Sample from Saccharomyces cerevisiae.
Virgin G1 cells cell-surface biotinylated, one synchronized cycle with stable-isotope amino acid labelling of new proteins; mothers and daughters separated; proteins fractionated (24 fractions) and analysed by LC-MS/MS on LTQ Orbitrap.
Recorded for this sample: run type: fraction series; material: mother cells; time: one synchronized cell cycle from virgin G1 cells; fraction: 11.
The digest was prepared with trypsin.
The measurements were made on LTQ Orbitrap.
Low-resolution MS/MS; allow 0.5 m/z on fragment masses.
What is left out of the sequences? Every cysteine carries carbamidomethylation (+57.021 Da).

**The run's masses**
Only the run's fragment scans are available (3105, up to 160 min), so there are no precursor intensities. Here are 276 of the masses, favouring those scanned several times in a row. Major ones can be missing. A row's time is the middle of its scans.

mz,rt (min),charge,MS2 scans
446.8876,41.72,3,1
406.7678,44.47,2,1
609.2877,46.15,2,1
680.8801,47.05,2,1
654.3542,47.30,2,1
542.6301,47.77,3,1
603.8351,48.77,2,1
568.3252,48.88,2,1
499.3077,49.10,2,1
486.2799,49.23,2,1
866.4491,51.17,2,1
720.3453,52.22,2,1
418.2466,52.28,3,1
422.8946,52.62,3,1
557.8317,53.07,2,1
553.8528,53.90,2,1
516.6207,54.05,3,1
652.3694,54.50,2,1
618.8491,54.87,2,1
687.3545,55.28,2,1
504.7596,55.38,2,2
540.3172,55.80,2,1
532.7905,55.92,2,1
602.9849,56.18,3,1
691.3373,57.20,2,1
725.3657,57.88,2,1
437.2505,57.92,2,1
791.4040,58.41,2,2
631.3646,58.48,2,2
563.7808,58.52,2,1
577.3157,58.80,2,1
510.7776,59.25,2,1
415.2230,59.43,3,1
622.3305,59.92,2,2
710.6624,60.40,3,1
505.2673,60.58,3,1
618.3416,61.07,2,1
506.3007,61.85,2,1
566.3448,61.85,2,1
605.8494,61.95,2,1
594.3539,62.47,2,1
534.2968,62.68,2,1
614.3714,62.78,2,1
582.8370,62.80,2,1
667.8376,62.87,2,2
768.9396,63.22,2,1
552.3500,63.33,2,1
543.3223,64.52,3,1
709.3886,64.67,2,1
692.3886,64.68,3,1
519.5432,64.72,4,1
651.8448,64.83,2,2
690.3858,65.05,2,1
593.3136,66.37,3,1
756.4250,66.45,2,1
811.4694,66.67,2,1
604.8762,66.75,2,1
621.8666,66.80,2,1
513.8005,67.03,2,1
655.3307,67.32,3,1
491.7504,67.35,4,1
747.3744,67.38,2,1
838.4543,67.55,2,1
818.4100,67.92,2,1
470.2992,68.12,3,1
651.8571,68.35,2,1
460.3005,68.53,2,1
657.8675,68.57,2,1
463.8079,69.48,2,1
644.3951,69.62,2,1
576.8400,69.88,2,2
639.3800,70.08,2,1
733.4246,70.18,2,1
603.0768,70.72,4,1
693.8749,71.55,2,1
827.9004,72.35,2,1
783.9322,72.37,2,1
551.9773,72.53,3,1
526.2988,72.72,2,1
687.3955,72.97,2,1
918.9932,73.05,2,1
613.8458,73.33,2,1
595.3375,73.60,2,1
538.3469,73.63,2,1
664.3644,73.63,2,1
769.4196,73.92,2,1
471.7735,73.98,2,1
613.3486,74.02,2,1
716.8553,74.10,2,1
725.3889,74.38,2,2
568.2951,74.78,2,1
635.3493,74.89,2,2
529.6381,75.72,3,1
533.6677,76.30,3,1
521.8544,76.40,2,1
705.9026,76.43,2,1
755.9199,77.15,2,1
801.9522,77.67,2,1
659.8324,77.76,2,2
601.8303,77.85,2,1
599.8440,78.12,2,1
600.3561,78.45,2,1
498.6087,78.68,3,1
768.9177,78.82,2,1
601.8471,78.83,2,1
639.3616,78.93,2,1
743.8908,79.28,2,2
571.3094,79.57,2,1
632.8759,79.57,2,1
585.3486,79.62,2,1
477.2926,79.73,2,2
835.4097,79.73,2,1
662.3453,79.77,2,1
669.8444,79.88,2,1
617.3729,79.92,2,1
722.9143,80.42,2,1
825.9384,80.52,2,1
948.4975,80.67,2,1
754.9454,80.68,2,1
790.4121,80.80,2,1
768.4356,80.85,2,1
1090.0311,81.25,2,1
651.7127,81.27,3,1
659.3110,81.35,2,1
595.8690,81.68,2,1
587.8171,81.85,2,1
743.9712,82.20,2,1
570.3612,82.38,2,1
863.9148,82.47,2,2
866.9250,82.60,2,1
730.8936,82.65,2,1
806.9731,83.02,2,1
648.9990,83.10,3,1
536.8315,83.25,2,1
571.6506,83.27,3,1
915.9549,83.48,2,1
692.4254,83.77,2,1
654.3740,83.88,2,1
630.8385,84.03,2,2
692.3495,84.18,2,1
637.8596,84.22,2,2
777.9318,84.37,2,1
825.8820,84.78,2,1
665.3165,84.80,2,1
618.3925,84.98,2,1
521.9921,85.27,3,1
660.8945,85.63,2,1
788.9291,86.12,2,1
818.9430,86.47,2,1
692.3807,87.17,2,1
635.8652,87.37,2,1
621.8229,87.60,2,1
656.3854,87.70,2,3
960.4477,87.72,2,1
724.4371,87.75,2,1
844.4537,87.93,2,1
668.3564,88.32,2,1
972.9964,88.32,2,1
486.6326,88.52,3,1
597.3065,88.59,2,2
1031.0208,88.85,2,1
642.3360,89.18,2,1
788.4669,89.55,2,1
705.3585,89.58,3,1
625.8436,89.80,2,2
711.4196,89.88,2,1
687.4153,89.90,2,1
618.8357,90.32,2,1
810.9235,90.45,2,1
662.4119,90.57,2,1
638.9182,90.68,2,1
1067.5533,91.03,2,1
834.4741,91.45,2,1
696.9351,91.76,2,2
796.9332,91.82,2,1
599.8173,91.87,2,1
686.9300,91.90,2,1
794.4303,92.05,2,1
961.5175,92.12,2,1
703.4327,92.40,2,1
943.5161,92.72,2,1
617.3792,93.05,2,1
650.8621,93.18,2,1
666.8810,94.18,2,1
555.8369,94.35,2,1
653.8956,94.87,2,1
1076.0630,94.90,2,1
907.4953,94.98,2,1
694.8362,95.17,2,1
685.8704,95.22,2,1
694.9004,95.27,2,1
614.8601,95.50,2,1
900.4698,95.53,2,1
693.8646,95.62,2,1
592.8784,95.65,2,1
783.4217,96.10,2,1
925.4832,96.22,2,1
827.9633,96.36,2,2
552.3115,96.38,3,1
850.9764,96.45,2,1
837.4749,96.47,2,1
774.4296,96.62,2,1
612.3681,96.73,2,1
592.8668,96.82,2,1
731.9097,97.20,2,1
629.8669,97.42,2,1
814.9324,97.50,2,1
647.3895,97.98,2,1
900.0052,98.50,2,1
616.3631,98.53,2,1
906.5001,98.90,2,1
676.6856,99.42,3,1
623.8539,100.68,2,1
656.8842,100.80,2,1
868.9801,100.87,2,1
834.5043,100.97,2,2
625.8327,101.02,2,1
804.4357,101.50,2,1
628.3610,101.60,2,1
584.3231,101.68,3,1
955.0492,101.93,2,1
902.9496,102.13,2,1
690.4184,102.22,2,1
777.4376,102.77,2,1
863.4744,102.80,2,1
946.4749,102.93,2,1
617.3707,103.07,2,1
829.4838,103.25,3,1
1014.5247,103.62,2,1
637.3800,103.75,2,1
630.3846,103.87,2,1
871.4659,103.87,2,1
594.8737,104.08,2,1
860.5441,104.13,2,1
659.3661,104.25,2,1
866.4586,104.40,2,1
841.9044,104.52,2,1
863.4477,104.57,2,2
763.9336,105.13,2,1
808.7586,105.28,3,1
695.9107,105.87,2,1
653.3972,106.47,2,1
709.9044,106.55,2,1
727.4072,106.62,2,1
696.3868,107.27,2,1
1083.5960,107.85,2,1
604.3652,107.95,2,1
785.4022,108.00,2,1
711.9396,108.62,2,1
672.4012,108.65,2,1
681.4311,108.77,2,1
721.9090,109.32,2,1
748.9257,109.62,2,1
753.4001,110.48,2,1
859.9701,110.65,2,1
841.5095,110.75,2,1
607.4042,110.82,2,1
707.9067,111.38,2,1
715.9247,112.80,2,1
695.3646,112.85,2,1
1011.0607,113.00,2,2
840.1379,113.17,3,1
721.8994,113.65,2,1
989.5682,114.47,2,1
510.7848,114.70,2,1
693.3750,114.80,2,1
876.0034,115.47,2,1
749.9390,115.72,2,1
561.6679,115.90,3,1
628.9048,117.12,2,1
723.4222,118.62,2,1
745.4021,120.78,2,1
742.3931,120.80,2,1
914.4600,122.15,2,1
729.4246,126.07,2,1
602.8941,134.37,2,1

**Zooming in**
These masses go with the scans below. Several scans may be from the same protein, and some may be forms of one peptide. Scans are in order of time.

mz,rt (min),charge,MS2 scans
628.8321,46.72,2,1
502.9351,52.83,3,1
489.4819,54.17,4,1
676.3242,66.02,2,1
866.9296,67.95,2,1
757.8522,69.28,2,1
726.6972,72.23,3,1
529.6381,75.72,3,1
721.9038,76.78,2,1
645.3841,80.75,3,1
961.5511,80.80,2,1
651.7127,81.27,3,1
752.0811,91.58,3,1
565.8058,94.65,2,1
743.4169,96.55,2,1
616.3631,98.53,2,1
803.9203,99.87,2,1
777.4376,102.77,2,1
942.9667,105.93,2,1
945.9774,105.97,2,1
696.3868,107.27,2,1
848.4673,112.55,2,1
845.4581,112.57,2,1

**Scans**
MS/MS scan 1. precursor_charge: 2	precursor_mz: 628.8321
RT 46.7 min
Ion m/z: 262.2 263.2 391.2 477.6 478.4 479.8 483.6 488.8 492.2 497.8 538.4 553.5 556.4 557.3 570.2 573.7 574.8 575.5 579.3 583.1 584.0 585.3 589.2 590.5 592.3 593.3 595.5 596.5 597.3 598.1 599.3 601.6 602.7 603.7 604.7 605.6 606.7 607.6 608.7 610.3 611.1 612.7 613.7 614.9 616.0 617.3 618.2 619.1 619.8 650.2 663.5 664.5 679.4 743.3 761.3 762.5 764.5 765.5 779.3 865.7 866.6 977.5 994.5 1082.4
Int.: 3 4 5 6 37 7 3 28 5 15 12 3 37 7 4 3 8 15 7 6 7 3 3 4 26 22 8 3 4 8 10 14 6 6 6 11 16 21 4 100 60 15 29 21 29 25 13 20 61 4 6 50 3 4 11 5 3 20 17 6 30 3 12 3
Candidate: VYQTTGEPLSR(+6.02) [very strong]
Source protein: Eisosome protein 1 (EIS1, Q05050)
Peak annotations: y4+ at 478.4; y6+ +GE at 664.5; y7+ +T at 765.5; y8+ +T at 866.6; y9+ +Q at 994.5; y9++ at 497.8; b2+ +VY at 263.2; b3+ +Q at 391.2; b4+ +T at 492.2; y9-H2O++ at 488.8; b5-H2O+ at 575.5; precursor-H2O++ at 619.8

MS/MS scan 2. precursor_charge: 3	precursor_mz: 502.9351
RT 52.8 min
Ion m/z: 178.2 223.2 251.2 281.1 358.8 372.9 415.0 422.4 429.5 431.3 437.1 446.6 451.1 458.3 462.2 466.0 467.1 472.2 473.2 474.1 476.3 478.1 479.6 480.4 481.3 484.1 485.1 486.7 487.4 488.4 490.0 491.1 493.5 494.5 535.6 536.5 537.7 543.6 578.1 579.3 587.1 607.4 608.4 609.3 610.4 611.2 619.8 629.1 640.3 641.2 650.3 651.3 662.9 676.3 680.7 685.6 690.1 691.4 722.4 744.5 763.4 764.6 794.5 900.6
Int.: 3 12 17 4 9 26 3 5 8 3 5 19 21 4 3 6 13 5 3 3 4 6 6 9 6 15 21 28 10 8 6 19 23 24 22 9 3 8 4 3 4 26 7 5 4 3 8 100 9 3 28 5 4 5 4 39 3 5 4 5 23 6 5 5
Candidate: HIGEVAHIDISTSK [very strong]
Source protein: Protein NNF2 (NNF2, P53253)
Peak annotations: y4+ at 422.4; y6+ +DI at 650.3; y7+ +I at 763.4; y8+ +H at 900.6; y8++ at 451.1; y12++ at 629.1; y13++ +I at 685.6; b2+ +HI at 251.2; b6+ at 607.4; b7+ +H at 744.5; b7++ at 372.9; b8++ +I at 429.5; b10++ +DI at 543.6; b11++ +S at 587.1; a2+ at 223.2; y9++ or b9++ at 486.7; y5+ or y10++ at 535.6; b6+ isotope at 608.4; y6+ isotope at 651.3; y7+ isotope at 764.6

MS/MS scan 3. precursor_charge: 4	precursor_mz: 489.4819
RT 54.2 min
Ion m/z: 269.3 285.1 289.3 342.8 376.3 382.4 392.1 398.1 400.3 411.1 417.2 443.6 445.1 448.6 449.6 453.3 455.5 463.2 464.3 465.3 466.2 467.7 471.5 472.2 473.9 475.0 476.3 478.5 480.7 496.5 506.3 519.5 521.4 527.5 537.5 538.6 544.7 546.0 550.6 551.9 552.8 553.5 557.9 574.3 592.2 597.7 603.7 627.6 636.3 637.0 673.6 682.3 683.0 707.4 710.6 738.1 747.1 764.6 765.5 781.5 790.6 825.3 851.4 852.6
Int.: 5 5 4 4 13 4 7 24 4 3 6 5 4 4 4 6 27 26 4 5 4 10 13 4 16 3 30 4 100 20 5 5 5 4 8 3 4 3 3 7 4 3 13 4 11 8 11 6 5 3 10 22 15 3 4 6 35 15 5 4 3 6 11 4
Candidate: FHDHFGIHLSGDESSAAK [very strong]
Source protein: Carnitine O-acetyltransferase YAT2 (YAT2, P40017)
Peak annotations: y3+ +AAK at 289.3; y4+ +S at 376.3; y5+ +S at 463.2; y6+ +E at 592.2; y7+ +D at 707.4; y8+ +G at 764.6; y9+ +S at 851.4; y16+++ at 557.9; b2+ +FH at 285.1; b3+ +D at 400.3; b8++ at 496.5; b10+++ +LS at 398.1; b12++ +GD at 682.3; b12+++ at 455.5; b13++ +E at 747.1; b12-H2O++ at 673.6; y14+++ or y10-H2O++ at 473.9; y17+++ or b17+++ at 603.7; y5+ isotope at 464.3; y8+ isotope at 765.5; y9+ isotope at 852.6

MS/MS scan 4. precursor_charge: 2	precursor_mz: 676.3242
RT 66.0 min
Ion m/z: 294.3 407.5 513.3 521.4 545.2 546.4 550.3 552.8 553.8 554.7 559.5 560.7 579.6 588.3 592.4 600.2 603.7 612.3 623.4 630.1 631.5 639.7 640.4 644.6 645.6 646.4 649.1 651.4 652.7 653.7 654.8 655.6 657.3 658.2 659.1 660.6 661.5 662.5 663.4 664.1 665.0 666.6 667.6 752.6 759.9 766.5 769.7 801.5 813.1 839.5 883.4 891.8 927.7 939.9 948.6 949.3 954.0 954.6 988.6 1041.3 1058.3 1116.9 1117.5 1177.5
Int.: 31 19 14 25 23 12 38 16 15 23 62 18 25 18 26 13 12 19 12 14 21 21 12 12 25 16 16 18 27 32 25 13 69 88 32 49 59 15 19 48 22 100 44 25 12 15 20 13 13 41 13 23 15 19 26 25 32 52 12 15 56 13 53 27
Candidate: AYYDSCANILR(+6.02) [very strong]
Source protein: Inositol hexakisphosphate and diphosphoinositol-pentakisphosphate kinase (VIP1, Q06685)
Peak annotations: y2+ +LR(+6.02) at 294.3; y3+ +I at 407.5; y4+ +N at 521.4; y5+ +A at 592.4; y6+ +C at 752.6; y7+ +S at 839.5; y8+ +D at 954.6; y9+ +Y at 1117.5; y9++ at 559.5; b4+ at 513.3; b5+ +S at 600.2; b9+ at 1058.3

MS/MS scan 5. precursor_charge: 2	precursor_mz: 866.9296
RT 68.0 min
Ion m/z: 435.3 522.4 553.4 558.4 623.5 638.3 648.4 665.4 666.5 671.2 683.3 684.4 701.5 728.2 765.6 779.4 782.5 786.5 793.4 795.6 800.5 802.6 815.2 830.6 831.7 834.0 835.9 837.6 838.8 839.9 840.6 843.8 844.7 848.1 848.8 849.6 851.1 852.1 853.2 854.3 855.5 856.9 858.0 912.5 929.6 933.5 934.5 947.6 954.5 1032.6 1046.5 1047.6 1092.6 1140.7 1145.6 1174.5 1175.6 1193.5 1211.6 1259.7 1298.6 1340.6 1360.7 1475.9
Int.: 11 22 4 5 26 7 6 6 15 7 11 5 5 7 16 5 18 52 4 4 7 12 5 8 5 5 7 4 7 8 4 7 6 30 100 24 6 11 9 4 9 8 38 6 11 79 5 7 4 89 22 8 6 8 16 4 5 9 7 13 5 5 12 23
Candidate: EKDTNIVFYTSPYR [very strong]
Source protein: Broad-range acid phosphatase DET1 (DET1, Q99288)
Peak annotations: y3+ +PYR at 435.3; y4+ +S at 522.4; y5+ +T at 623.5; y6+ +Y at 786.5; y7+ +F at 933.5; y8+ +V at 1032.6; y9+ +I at 1145.6; y10+ +N at 1259.7; y11+ +T at 1360.7; y12+ +D at 1475.9; y13++ +K at 802.6; b6+ at 701.5; b7+ +V at 800.5; b8+ +F at 947.6; b10+ +YT at 1211.6; b11+ +S at 1298.6; b6-H2O+ at 683.3; b7-H2O+ at 782.5; b8-H2O+ at 929.6; b9-H2O+ at 1092.6; precursor-H2O++ at 858.0; y7+ isotope at 934.5

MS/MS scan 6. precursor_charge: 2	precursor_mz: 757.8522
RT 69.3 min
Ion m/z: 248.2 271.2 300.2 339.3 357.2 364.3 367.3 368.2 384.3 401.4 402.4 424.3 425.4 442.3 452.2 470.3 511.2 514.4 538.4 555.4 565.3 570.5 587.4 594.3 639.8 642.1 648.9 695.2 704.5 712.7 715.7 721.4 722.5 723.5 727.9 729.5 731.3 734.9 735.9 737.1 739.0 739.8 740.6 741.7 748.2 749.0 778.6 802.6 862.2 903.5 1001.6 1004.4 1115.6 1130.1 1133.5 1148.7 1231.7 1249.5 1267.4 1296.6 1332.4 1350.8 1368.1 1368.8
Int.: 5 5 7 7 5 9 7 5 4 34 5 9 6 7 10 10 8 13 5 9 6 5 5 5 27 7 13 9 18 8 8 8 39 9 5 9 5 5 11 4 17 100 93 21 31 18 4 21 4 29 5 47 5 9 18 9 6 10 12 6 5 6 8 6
Candidate: MSYETTCQFLTK(+6.02) [very strong]
Source protein: DNA-directed RNA polymerase I subunit RPA190 (RPA190, P10964)
Peak annotations: y3+ +LTK(+6.02) at 367.3; y4+ +F at 514.4; y6+ +CQ at 802.6; y7+ +T at 903.5; y7++ at 452.2; y8+ +T at 1004.4; y9+ +E at 1133.5; y10+ +Y at 1296.6; y10++ at 648.9; b4+ at 511.2; b8+ at 1001.6; y9-H2O+ at 1115.6; y10-H2O++ at 639.8; b3-H2O+ at 364.3; b5-H2O+ at 594.3; b6-H2O+ at 695.2

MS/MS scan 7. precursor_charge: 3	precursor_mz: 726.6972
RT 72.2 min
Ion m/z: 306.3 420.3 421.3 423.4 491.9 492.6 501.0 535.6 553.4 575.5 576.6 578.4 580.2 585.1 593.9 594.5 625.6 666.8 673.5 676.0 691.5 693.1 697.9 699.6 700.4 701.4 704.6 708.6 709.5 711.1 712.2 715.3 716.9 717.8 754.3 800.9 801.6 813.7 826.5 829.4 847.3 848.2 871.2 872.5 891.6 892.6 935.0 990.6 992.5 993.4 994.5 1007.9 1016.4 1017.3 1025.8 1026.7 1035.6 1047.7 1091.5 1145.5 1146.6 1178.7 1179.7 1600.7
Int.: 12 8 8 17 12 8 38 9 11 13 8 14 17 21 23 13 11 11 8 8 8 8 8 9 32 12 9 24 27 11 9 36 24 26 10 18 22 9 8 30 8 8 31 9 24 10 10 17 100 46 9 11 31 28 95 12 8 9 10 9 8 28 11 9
Candidate: KGTYKPPIDSVYEFDQYK [very strong]
Source protein: Protein YIM1 (YIM1, P28625)
Peak annotations: y4+ at 553.4; y5+ +F at 700.4; y6+ +E at 829.4; y7+ +Y at 992.5; y8+ +V at 1091.5; y9+ +S at 1178.7; y13+ at 1600.7; y13++ at 800.9; y17++ at 1025.8; b5+ at 578.4; b9++ at 501.0; b11++ +SV at 593.9; b14++ +YEF at 813.7; b15++ +D at 871.2; b16++ +Q at 935.0; b17++ +Y at 1016.4; y3-H2O+ at 420.3; b9-H2O++ at 491.9; y5+ isotope at 701.4; y7+ isotope at 993.4; y9+ isotope at 1179.7

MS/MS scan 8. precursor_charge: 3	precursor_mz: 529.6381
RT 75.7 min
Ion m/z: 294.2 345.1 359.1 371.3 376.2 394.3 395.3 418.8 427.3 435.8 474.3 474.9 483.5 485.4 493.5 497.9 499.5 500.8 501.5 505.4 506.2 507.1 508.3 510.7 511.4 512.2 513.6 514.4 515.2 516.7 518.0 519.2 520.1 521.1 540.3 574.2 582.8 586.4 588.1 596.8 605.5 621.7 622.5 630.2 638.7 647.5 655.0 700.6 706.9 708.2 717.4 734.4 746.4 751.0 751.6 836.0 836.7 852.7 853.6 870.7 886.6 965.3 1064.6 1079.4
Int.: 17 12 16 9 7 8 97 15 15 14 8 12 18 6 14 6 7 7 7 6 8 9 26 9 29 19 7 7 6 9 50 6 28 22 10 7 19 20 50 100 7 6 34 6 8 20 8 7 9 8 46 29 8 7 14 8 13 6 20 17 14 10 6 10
Candidate: K(+6.02)IENTMLENITLR(+6.02) [very strong]
Source protein: DNA-directed RNA polymerase II subunit RPB1 (RPO21, P04050)
Peak annotations: y2+ +LR(+6.02) at 294.2; y3+ +T at 395.3; y4+ +I at 508.3; y5+ +N at 622.5; y6++ +E at 376.2; b7++ at 418.8; b8++ +E at 483.5; b10++ +NI at 596.8; b11++ +T at 647.5; y5-NH3+ at 605.5; y6-NH3+ at 734.4; b10-H2O++ at 588.1; b4-NH3+ or b8-H2O++ at 474.3

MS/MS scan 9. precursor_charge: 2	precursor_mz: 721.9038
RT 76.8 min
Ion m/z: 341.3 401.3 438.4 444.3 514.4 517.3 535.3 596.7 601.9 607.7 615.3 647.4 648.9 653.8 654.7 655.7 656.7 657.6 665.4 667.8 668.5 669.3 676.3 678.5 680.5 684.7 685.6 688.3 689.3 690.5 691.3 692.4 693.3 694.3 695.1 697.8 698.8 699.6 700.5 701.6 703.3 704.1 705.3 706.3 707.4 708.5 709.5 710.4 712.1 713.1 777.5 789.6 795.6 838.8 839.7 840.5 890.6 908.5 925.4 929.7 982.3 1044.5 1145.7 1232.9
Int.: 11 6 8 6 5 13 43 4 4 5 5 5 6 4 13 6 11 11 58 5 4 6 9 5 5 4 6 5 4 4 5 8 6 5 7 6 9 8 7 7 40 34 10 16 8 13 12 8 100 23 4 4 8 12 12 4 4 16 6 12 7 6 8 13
Candidate: IPSTDFQLPPPPK(+6.02) [very strong]
Source protein: Transcription factor tau 95 kDa subunit (TFC1, P32367)
Peak annotations: y4+ at 444.3; y6+ +LP at 654.7; y8+ +FQ at 929.7; y10+ +TD at 1145.7; y11+ +S at 1232.9; y12++ +P at 665.4; b5+ at 514.4; b7+ +FQ at 789.6; y12-H2O++ at 656.7; y6+ isotope at 655.7

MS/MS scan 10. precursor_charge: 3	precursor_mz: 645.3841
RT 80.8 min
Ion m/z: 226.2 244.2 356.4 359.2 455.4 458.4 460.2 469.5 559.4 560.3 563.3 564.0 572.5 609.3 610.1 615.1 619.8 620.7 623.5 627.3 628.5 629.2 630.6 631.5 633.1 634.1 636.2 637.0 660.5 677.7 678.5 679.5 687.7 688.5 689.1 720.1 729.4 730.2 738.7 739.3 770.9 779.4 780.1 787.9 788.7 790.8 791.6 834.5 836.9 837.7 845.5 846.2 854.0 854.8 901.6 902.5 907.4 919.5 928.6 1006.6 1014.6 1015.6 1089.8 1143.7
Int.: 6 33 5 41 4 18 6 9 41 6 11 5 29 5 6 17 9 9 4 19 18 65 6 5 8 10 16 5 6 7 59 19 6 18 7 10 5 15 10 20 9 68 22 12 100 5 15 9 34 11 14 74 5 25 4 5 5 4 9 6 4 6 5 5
Candidate: IINK(+6.02)PNELSQILTVDPK(+6.02) [very strong]
Source protein: DNA-directed RNA polymerase III subunit RPC3 (RPC82, P32349)
Peak annotations: y6+ at 678.5; y7+ +I at 791.6; y8+ +Q at 919.5; y9+ +S at 1006.6; y15++ at 854.8; b8+ at 928.6; b9+ +S at 1015.6; b10+ +Q at 1143.7; b11++ +I at 629.2; y6-H2O+ at 660.5; y14-H2O++ at 788.7; b4-NH3+ at 458.4; b5+ or b10++ at 572.5; y6+ isotope at 679.5

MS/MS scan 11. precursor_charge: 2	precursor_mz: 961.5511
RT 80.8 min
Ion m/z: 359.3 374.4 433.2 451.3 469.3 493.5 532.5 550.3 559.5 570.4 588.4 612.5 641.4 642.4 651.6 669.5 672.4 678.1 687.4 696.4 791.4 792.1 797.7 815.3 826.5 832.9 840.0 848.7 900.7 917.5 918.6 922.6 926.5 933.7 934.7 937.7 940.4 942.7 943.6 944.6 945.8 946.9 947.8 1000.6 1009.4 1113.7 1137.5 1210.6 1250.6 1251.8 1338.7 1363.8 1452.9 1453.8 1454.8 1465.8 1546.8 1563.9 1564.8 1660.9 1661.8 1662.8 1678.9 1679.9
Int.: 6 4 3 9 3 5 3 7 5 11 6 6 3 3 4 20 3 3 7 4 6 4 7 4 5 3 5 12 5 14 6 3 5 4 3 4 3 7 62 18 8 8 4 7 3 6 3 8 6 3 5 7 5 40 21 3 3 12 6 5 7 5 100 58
Candidate: IINKPNELSQILTVDPK [very strong]
Source protein: DNA-directed RNA polymerase III subunit RPC3 (RPC82, P32349)
Peak annotations: y3+ +DPK at 359.3; y6+ +LTV at 672.4; y9+ +SQI at 1000.6; y10+ +L at 1113.7; y13+ +PNE at 1453.8; y15++ +NK at 848.7; b4+ at 469.3; b8+ at 922.6; b11+ +SQI at 1250.6; b12+ +L at 1363.8; b14+ +TV at 1563.9; b15+ +D at 1678.9; y12-H2O+ at 1338.7; b4-H2O+ at 451.3; b7-H2O+ at 791.4; b14-NH3+ at 1546.8; b15-H2O+ at 1660.9; b15-NH3+ at 1661.8; b11+ isotope at 1251.8; y13+ isotope at 1454.8; b15-NH3+ isotope at 1662.8; b15+ isotope at 1679.9

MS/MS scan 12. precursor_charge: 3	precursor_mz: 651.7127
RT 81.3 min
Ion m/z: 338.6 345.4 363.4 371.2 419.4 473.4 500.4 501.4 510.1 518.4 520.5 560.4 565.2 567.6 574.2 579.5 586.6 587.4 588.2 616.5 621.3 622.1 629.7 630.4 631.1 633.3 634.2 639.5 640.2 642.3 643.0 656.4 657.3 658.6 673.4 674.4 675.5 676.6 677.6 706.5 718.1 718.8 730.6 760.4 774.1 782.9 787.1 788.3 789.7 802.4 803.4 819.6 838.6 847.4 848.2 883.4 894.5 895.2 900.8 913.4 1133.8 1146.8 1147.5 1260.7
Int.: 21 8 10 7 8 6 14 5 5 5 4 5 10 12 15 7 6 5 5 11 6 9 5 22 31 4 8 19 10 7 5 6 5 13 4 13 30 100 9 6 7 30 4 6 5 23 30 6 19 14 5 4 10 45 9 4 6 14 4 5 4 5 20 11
Candidate: RGRPPIIDLPYIQRMK [strong]
Source protein: Chromatin structure-remodeling complex subunit RSC2 (RSC2, Q06488)
Peak annotations: y5+ at 675.5; b9++ at 510.1; b11++ +PY at 640.2; b13++ +IQ at 760.4; b11-H2O+ at 1260.7; b11-H2O++ at 631.1; b15-H2O++ at 895.2; y6+ or b14++ at 838.6

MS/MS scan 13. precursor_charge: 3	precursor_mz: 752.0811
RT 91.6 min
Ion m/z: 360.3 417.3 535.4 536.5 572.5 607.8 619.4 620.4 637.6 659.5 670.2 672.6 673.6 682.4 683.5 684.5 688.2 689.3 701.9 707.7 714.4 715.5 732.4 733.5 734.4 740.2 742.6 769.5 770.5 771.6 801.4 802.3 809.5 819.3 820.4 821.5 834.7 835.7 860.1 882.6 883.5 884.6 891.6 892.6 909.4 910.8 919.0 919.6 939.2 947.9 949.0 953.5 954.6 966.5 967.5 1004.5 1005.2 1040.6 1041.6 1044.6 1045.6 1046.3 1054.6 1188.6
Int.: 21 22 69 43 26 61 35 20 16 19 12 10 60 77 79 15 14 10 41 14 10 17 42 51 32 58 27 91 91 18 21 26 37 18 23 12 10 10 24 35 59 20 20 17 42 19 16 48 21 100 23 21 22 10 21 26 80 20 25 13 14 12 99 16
Candidate: DVR(+6.02)PSQELIVAMGNTTLGNVK(+6.02) [strong]
Source protein: Transcriptional regulator MIT1 (MIT1, P40002)
Peak annotations: y6+ at 637.6; y9+ +GNT at 909.4; y10+ +M at 1040.6; b9+ at 1044.6; b10++ +V at 572.5; b11++ +A at 607.8; b12++ +M at 673.6; b13++ +G at 701.9; b15++ +NT at 809.5; b16++ +T at 860.1; b3-NH3+ at 360.3

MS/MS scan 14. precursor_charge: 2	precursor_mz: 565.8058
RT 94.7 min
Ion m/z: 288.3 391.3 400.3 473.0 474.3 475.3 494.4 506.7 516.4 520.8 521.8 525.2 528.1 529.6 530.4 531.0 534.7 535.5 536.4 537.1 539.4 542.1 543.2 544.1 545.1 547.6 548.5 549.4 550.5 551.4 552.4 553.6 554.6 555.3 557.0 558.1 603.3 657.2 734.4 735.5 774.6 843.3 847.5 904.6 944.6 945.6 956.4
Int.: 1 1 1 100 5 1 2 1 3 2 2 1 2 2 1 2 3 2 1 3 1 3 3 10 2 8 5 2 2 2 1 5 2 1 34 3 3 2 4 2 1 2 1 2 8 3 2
Candidate: VSPLMEWIR [very strong]
Source protein: Glycogenin-2 (GLG2, P47011)
Peak annotations: y3+ +WIR at 474.3; y4+ +E at 603.3; y5+ +M at 734.4; y7+ +PL at 944.6; y7++ at 473.0; y8++ +S at 516.4; precursor-H2O++ at 557.0; y3+ isotope at 475.3; y5+ isotope at 735.5; y7+ isotope at 945.6

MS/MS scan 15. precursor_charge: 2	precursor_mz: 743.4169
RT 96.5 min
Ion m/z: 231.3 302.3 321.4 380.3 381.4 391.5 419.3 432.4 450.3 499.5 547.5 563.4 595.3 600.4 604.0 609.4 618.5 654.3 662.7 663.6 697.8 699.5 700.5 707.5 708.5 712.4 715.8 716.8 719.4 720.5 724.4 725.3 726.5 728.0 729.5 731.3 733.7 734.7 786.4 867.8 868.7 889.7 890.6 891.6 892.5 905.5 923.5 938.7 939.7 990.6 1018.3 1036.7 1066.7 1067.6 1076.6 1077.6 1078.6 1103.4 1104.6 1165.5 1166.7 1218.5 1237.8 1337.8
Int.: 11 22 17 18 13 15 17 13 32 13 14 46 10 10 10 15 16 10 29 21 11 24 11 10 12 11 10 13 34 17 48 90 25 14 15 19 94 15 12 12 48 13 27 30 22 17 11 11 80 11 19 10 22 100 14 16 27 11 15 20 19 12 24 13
Candidate: FTAVQALSVIESSK(+6.02) [moderate]
Source protein: RNA cytidine acetyltransferase (KRE33, P53914), if the peptide is right
Peak annotations: y8+ at 868.7; y9+ +A at 939.7; y10+ +Q at 1067.6; y12+ +AV at 1237.8; b4+ at 419.3; b5+ +Q at 547.5; b6+ +A at 618.5; b7+ +L at 731.3; b2-H2O+ at 231.3; b3-H2O+ at 302.3; b6-H2O+ at 600.4

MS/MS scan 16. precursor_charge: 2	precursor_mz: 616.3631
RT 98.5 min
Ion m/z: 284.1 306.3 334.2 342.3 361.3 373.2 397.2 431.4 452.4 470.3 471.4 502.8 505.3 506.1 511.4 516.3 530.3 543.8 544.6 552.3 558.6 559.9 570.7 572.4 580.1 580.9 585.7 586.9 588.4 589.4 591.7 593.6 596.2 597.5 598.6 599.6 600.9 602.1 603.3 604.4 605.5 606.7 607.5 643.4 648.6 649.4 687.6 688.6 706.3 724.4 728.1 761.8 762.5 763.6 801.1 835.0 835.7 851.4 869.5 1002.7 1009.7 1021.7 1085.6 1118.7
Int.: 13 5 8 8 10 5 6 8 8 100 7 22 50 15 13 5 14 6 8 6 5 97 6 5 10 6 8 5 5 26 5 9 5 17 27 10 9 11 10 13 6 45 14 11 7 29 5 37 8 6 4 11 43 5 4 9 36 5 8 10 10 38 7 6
Candidate: IPWFVLPPEK(+6.02) [very strong]
Source protein: Nucleolar GTP-binding protein 2 (NOG2, P53742)
Peak annotations: y5+ at 589.4; y6+ +V at 688.6; y7+ +F at 835.7; y8+ +W at 1021.7; y8++ at 511.4; y9+ +P at 1118.7; y9++ at 559.9; b3+ +IPW at 397.2; b5+ +FV at 643.4; y3-H2O+ at 361.3; y5-NH3+ at 572.4; a4+ at 516.3

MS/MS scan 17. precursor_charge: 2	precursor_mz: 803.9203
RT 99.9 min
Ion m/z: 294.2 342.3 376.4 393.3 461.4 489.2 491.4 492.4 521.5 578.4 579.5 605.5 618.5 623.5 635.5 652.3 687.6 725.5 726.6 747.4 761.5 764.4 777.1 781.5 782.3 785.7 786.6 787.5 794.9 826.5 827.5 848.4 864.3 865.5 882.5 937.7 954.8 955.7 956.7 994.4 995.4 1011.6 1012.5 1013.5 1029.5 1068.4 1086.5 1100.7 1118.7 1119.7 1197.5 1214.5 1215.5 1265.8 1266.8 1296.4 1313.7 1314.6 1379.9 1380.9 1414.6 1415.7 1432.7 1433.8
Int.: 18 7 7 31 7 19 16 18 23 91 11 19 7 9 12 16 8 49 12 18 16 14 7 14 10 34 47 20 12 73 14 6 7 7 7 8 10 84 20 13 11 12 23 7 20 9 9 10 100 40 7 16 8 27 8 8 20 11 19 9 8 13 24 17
Candidate: INNFYETFGQVLR(+6.02) [very strong]
Source protein: A-factor-processing enzyme (STE23, Q06010)
Peak annotations: y2+ +LR(+6.02) at 294.2; y3+ +V at 393.3; y4+ +Q at 521.5; y5+ +G at 578.4; y6+ +F at 725.5; y7+ +T at 826.5; y8+ +E at 955.7; y9+ +Y at 1118.7; y10+ +F at 1265.8; y11+ +N at 1379.9; y12++ +N at 747.4; b3+ +INN at 342.3; b4+ +F at 489.2; b5+ +Y at 652.3; b6+ +E at 781.5; b7+ +T at 882.5; b8+ +F at 1029.5; b9+ +G at 1086.5; b10+ +Q at 1214.5; b11+ +V at 1313.7; y3-NH3+ at 376.4; b5-NH3+ at 635.5; b6-NH3+ at 764.4; b7-H2O+ at 864.3; b7-NH3+ at 865.5; b8-H2O+ at 1011.6; b8-NH3+ at 1012.5; b9-H2O+ at 1068.4; b10-NH3+ at 1197.5; a4+ at 461.4; precursor-H2O++ at 794.9; y5+ isotope at 579.5; y6+ isotope at 726.6; y7+ isotope at 827.5; y8+ isotope at 956.7; b8-NH3+ isotope at 1013.5; y9+ isotope at 1119.7; b10+ isotope at 1215.5; y10+ isotope at 1266.8; b11+ isotope at 1314.6; y11+ isotope at 1380.9

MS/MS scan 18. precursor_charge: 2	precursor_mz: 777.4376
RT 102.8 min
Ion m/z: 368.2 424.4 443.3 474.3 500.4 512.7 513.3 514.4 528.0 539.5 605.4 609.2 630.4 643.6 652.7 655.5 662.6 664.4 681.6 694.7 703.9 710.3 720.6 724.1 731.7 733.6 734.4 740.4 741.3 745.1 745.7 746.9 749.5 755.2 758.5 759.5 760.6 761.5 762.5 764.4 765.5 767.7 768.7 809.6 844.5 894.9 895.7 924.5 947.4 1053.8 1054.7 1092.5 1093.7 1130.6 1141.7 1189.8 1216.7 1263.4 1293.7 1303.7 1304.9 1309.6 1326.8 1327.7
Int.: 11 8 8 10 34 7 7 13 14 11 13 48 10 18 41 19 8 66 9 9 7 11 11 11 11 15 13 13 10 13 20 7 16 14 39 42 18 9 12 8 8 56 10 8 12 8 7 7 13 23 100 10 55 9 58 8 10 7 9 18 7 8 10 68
Candidate: IIWSPIVDSLYNK(+6.02) [very strong]
Source protein: Uncharacterized membrane protein YBR220C (YBR220C, P38318)
Peak annotations: y5+ at 630.4; y7+ +VD at 844.5; y9+ +PI at 1054.7; y9++ at 528.0; y10+ +S at 1141.7; y11+ +W at 1327.7; y11++ at 664.4; b4+ at 500.4; b7+ +PIV at 809.6; b8+ +D at 924.5

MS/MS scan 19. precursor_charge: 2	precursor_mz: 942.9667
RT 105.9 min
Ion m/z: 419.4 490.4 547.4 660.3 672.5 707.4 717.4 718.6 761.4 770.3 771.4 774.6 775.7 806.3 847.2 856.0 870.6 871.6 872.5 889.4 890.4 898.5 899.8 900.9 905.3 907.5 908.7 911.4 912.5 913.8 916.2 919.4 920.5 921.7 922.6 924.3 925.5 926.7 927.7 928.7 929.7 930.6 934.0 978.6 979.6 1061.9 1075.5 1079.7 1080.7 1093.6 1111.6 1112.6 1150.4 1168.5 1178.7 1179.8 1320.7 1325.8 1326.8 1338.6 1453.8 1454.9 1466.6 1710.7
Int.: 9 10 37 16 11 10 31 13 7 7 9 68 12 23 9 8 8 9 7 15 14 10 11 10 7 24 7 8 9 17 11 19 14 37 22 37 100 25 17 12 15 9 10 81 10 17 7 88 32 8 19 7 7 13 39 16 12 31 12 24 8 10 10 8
Candidate: SSEGAQFVTGFGGIGAMLR [very strong]
Source protein: Eukaryotic peptide chain release factor subunit 1 (SUP45, P12385)
Peak annotations: y3+ +MLR at 419.4; y4+ +A at 490.4; y5+ +G at 547.4; y6+ +I at 660.3; y7+ +G at 717.4; y8+ +G at 774.6; y9+ +F at 921.7; y10+ +G at 978.6; y11+ +T at 1079.7; y12+ +V at 1178.7; y13+ +F at 1325.8; y14+ +Q at 1453.8; y17++ +EGA at 856.0; y18++ +S at 899.8; b7+ at 707.4; b8+ +V at 806.3; b9+ +T at 907.5; b11+ +GF at 1111.6; b12+ +G at 1168.5; b14+ +GI at 1338.6; y17-H2O++ at 847.2; b9-H2O+ at 889.4; b11-H2O+ at 1093.6; b14-H2O+ at 1320.7; precursor-H2O++ at 934.0; y7+ isotope at 718.6; y8+ isotope at 775.7; b9+ isotope at 908.7; y9+ isotope at 922.6; y10+ isotope at 979.6; y11+ isotope at 1080.7; b11+ isotope at 1112.6; y12+ isotope at 1179.8; y13+ isotope at 1326.8

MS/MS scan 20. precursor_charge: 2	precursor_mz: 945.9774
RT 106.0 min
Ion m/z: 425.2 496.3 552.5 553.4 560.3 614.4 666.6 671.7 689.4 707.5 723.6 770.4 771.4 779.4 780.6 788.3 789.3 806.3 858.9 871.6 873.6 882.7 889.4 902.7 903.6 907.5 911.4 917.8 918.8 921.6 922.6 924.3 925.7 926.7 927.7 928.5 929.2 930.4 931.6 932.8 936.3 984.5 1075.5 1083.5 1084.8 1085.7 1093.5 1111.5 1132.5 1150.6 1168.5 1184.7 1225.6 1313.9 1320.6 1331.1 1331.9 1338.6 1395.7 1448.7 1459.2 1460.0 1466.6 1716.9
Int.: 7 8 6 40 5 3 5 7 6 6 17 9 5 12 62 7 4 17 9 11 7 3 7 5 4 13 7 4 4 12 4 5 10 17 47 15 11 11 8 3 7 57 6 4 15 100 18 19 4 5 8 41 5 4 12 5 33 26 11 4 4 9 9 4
Relative to scan 19, the neutral mass is about 6.02 Da heavier. Shared peaks include scan 19's b7+, b8+, b9+, b11+, b12+ and b14+. Shifted by that mass: that scan's y3+ to 425.2, y4+ to 496.3, y5+ to 553.4, y7+ to 723.6, y8+ to 780.6.
Candidate: SSEGAQFVTGFGGIGAMLR(+6.02) [very strong]
Source protein: Eukaryotic peptide chain release factor subunit 1 (SUP45, P12385)
Peak annotations: y3+ +MLR(+6.02) at 425.2; y4+ +A at 496.3; y5+ +G at 553.4; y7+ +GI at 723.6; y8+ +G at 780.6; y9+ +F at 927.7; y10+ +G at 984.5; y11+ +T at 1085.7; y12+ +V at 1184.7; y13+ +F at 1331.9; y14+ +Q at 1460.0; y17+ +EGA at 1716.9; y17++ at 858.9; y18++ +S at 902.7; b6+ at 560.3; b7+ +F at 707.5; b8+ +V at 806.3; b9+ +T at 907.5; b11+ +GF at 1111.5; b12+ +G at 1168.5; b13+ +G at 1225.6; b14+ +I at 1338.6; b15+ +G at 1395.7; b16+ +A at 1466.6; y13-H2O+ at 1313.9; b7-H2O+ at 689.4; b8-H2O+ at 788.3; b9-H2O+ at 889.4; b11-H2O+ at 1093.5; b12-H2O+ at 1150.6; b14-H2O+ at 1320.6; b16-H2O+ at 1448.7; a11+ at 1083.5

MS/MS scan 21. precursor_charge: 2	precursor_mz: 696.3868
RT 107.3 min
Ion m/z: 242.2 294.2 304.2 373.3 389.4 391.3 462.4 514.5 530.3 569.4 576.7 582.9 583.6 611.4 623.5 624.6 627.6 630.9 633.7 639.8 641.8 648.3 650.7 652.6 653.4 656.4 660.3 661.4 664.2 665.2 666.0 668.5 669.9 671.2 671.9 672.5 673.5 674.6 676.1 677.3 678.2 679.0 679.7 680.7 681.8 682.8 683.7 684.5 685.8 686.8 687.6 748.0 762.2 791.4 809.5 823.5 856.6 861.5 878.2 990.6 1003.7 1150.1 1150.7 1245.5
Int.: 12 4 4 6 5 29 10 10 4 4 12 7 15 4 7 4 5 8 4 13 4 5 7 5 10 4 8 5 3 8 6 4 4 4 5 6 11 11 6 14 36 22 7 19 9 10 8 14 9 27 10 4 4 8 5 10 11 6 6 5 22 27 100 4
Candidate: IQFFNDIFLTK(+6.02) [very strong]
Source protein: AP-1 accessory protein LAA1 (LAA1, P39526)
Peak annotations: y4+ at 514.5; y5+ +I at 627.6; y7+ +ND at 856.6; y8+ +F at 1003.7; y9+ +F at 1150.7; b2+ +IQ at 242.2; b3+ +F at 389.4; b7-NH3+ at 861.5

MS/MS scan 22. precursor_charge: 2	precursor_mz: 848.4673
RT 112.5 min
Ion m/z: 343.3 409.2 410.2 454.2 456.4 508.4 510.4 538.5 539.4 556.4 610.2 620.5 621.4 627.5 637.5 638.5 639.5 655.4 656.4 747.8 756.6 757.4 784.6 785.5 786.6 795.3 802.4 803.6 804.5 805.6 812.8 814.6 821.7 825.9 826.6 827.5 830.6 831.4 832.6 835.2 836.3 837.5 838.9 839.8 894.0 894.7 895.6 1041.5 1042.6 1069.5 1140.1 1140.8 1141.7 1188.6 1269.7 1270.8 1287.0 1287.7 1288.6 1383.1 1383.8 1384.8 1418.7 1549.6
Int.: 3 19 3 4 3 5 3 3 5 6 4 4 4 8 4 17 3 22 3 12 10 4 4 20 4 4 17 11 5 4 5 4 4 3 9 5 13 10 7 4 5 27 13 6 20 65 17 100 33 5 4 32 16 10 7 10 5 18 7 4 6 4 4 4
Candidate: IAQNEVFGPILVMMK(+6.02) [very strong]
Source protein: Putative aldehyde dehydrogenase-like protein YHR039C (MSC7, P38694)
Peak annotations: y5+ at 627.5; y7+ +PI at 837.5; y8+ +G at 894.7; y9+ +F at 1041.5; y10+ +V at 1140.8; y11+ +E at 1269.7; y12+ +N at 1383.8; y13++ +Q at 756.6; b5+ at 556.4; b6+ +V at 655.4; b7+ +F at 802.4; b10+ +GPI at 1069.5; b4-H2O+ at 409.2; b5-H2O+ at 538.5; b5-NH3+ at 539.4; b6-H2O+ at 637.5; b6-NH3+ at 638.5; b7-H2O+ at 784.6; b7-NH3+ at 785.5; b6-NH3+ isotope at 639.5; b6+ isotope at 656.4; b7-NH3+ isotope at 786.6; b7+ isotope at 803.6; y8+ isotope at 895.6; y9+ isotope at 1042.6; y10+ isotope at 1141.7

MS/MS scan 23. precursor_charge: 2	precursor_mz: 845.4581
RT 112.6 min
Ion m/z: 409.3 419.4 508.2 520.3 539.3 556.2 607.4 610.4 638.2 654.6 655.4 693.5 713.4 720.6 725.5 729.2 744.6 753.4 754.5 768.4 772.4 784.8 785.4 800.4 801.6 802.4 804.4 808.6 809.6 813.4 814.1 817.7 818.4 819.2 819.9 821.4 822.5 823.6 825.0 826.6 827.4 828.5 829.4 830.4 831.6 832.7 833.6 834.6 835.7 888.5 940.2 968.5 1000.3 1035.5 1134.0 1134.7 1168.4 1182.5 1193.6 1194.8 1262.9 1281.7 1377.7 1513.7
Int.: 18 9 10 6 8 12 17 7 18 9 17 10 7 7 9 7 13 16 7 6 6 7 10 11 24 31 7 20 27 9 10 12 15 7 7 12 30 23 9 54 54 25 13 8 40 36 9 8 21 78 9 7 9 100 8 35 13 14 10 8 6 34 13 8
Compared with scan 22, this peptide measures about 6.02 Da lighter. Shared peaks include that scan's b5+, b6+ and b7+. Moved by the same mass: that scan's y7+ to 831.6, y8+ to 888.5, y9+ to 1035.5, y10+ to 1134.7, y12+ to 1377.7.
Candidate: IAQNEVFGPILVMMK [very strong]
Source protein: Putative aldehyde dehydrogenase-like protein YHR039C (MSC7, P38694)
Peak annotations: y4+ at 508.2; y7+ +PIL at 831.6; y8+ +G at 888.5; y9+ +F at 1035.5; y10+ +V at 1134.7; y12+ +NE at 1377.7; y13++ +Q at 753.4; b5+ at 556.2; b6+ +V at 655.4; b7+ +F at 802.4; b11+ at 1182.5; b12+ +V at 1281.7; y13-H2O++ at 744.6; b5-NH3+ at 539.3; b6-NH3+ at 638.2; b7-NH3+ at 785.4; y3+ or b4-H2O+ at 409.3

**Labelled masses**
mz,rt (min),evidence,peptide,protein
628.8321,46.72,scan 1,VYQTTGEPLSR(+6.02),EIS1
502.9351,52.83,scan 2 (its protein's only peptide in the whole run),HIGEVAHIDISTSK,NNF2 (rests on one peptide)
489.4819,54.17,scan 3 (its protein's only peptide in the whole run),FHDHFGIHLSGDESSAAK,YAT2 (rests on one peptide)
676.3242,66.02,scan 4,AYYDSCANILR(+6.02),VIP1
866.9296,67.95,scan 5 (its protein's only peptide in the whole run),EKDTNIVFYTSPYR,DET1 (rests on one peptide)
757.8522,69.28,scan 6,MSYETTCQFLTK(+6.02),RPA190
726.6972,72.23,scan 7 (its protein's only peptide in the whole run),KGTYKPPIDSVYEFDQYK,YIM1 (rests on one peptide)
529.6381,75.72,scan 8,K(+6.02)IENTMLENITLR(+6.02),RPO21
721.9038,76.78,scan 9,IPSTDFQLPPPPK(+6.02),TFC1
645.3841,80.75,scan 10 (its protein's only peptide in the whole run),IINK(+6.02)PNELSQILTVDPK(+6.02),RPC82 (rests on one peptide)
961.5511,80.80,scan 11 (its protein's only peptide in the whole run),IINKPNELSQILTVDPK,RPC82 (rests on one peptide)
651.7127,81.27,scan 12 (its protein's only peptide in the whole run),RGRPPIIDLPYIQRMK,RSC2 (rests on one peptide)
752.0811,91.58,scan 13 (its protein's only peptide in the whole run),DVR(+6.02)PSQELIVAMGNTTLGNVK(+6.02),MIT1 (rests on one peptide)
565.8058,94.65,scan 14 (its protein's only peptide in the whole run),VSPLMEWIR,GLG2 (rests on one peptide)
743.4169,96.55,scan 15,FTAVQALSVIESSK(+6.02) (uncertain),"KRE33, if the peptide is right"
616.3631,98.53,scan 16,IPWFVLPPEK(+6.02),NOG2
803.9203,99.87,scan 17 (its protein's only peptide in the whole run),INNFYETFGQVLR(+6.02),STE23 (rests on one peptide)
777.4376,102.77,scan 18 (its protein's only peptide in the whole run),IIWSPIVDSLYNK(+6.02),YBR220C (rests on one peptide)
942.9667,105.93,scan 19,SSEGAQFVTGFGGIGAMLR,SUP45
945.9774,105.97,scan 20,SSEGAQFVTGFGGIGAMLR(+6.02),SUP45
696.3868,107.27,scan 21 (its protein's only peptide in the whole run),IQFFNDIFLTK(+6.02),LAA1 (rests on one peptide)
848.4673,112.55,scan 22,IAQNEVFGPILVMMK(+6.02),MSC7
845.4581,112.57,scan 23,IAQNEVFGPILVMMK,MSC7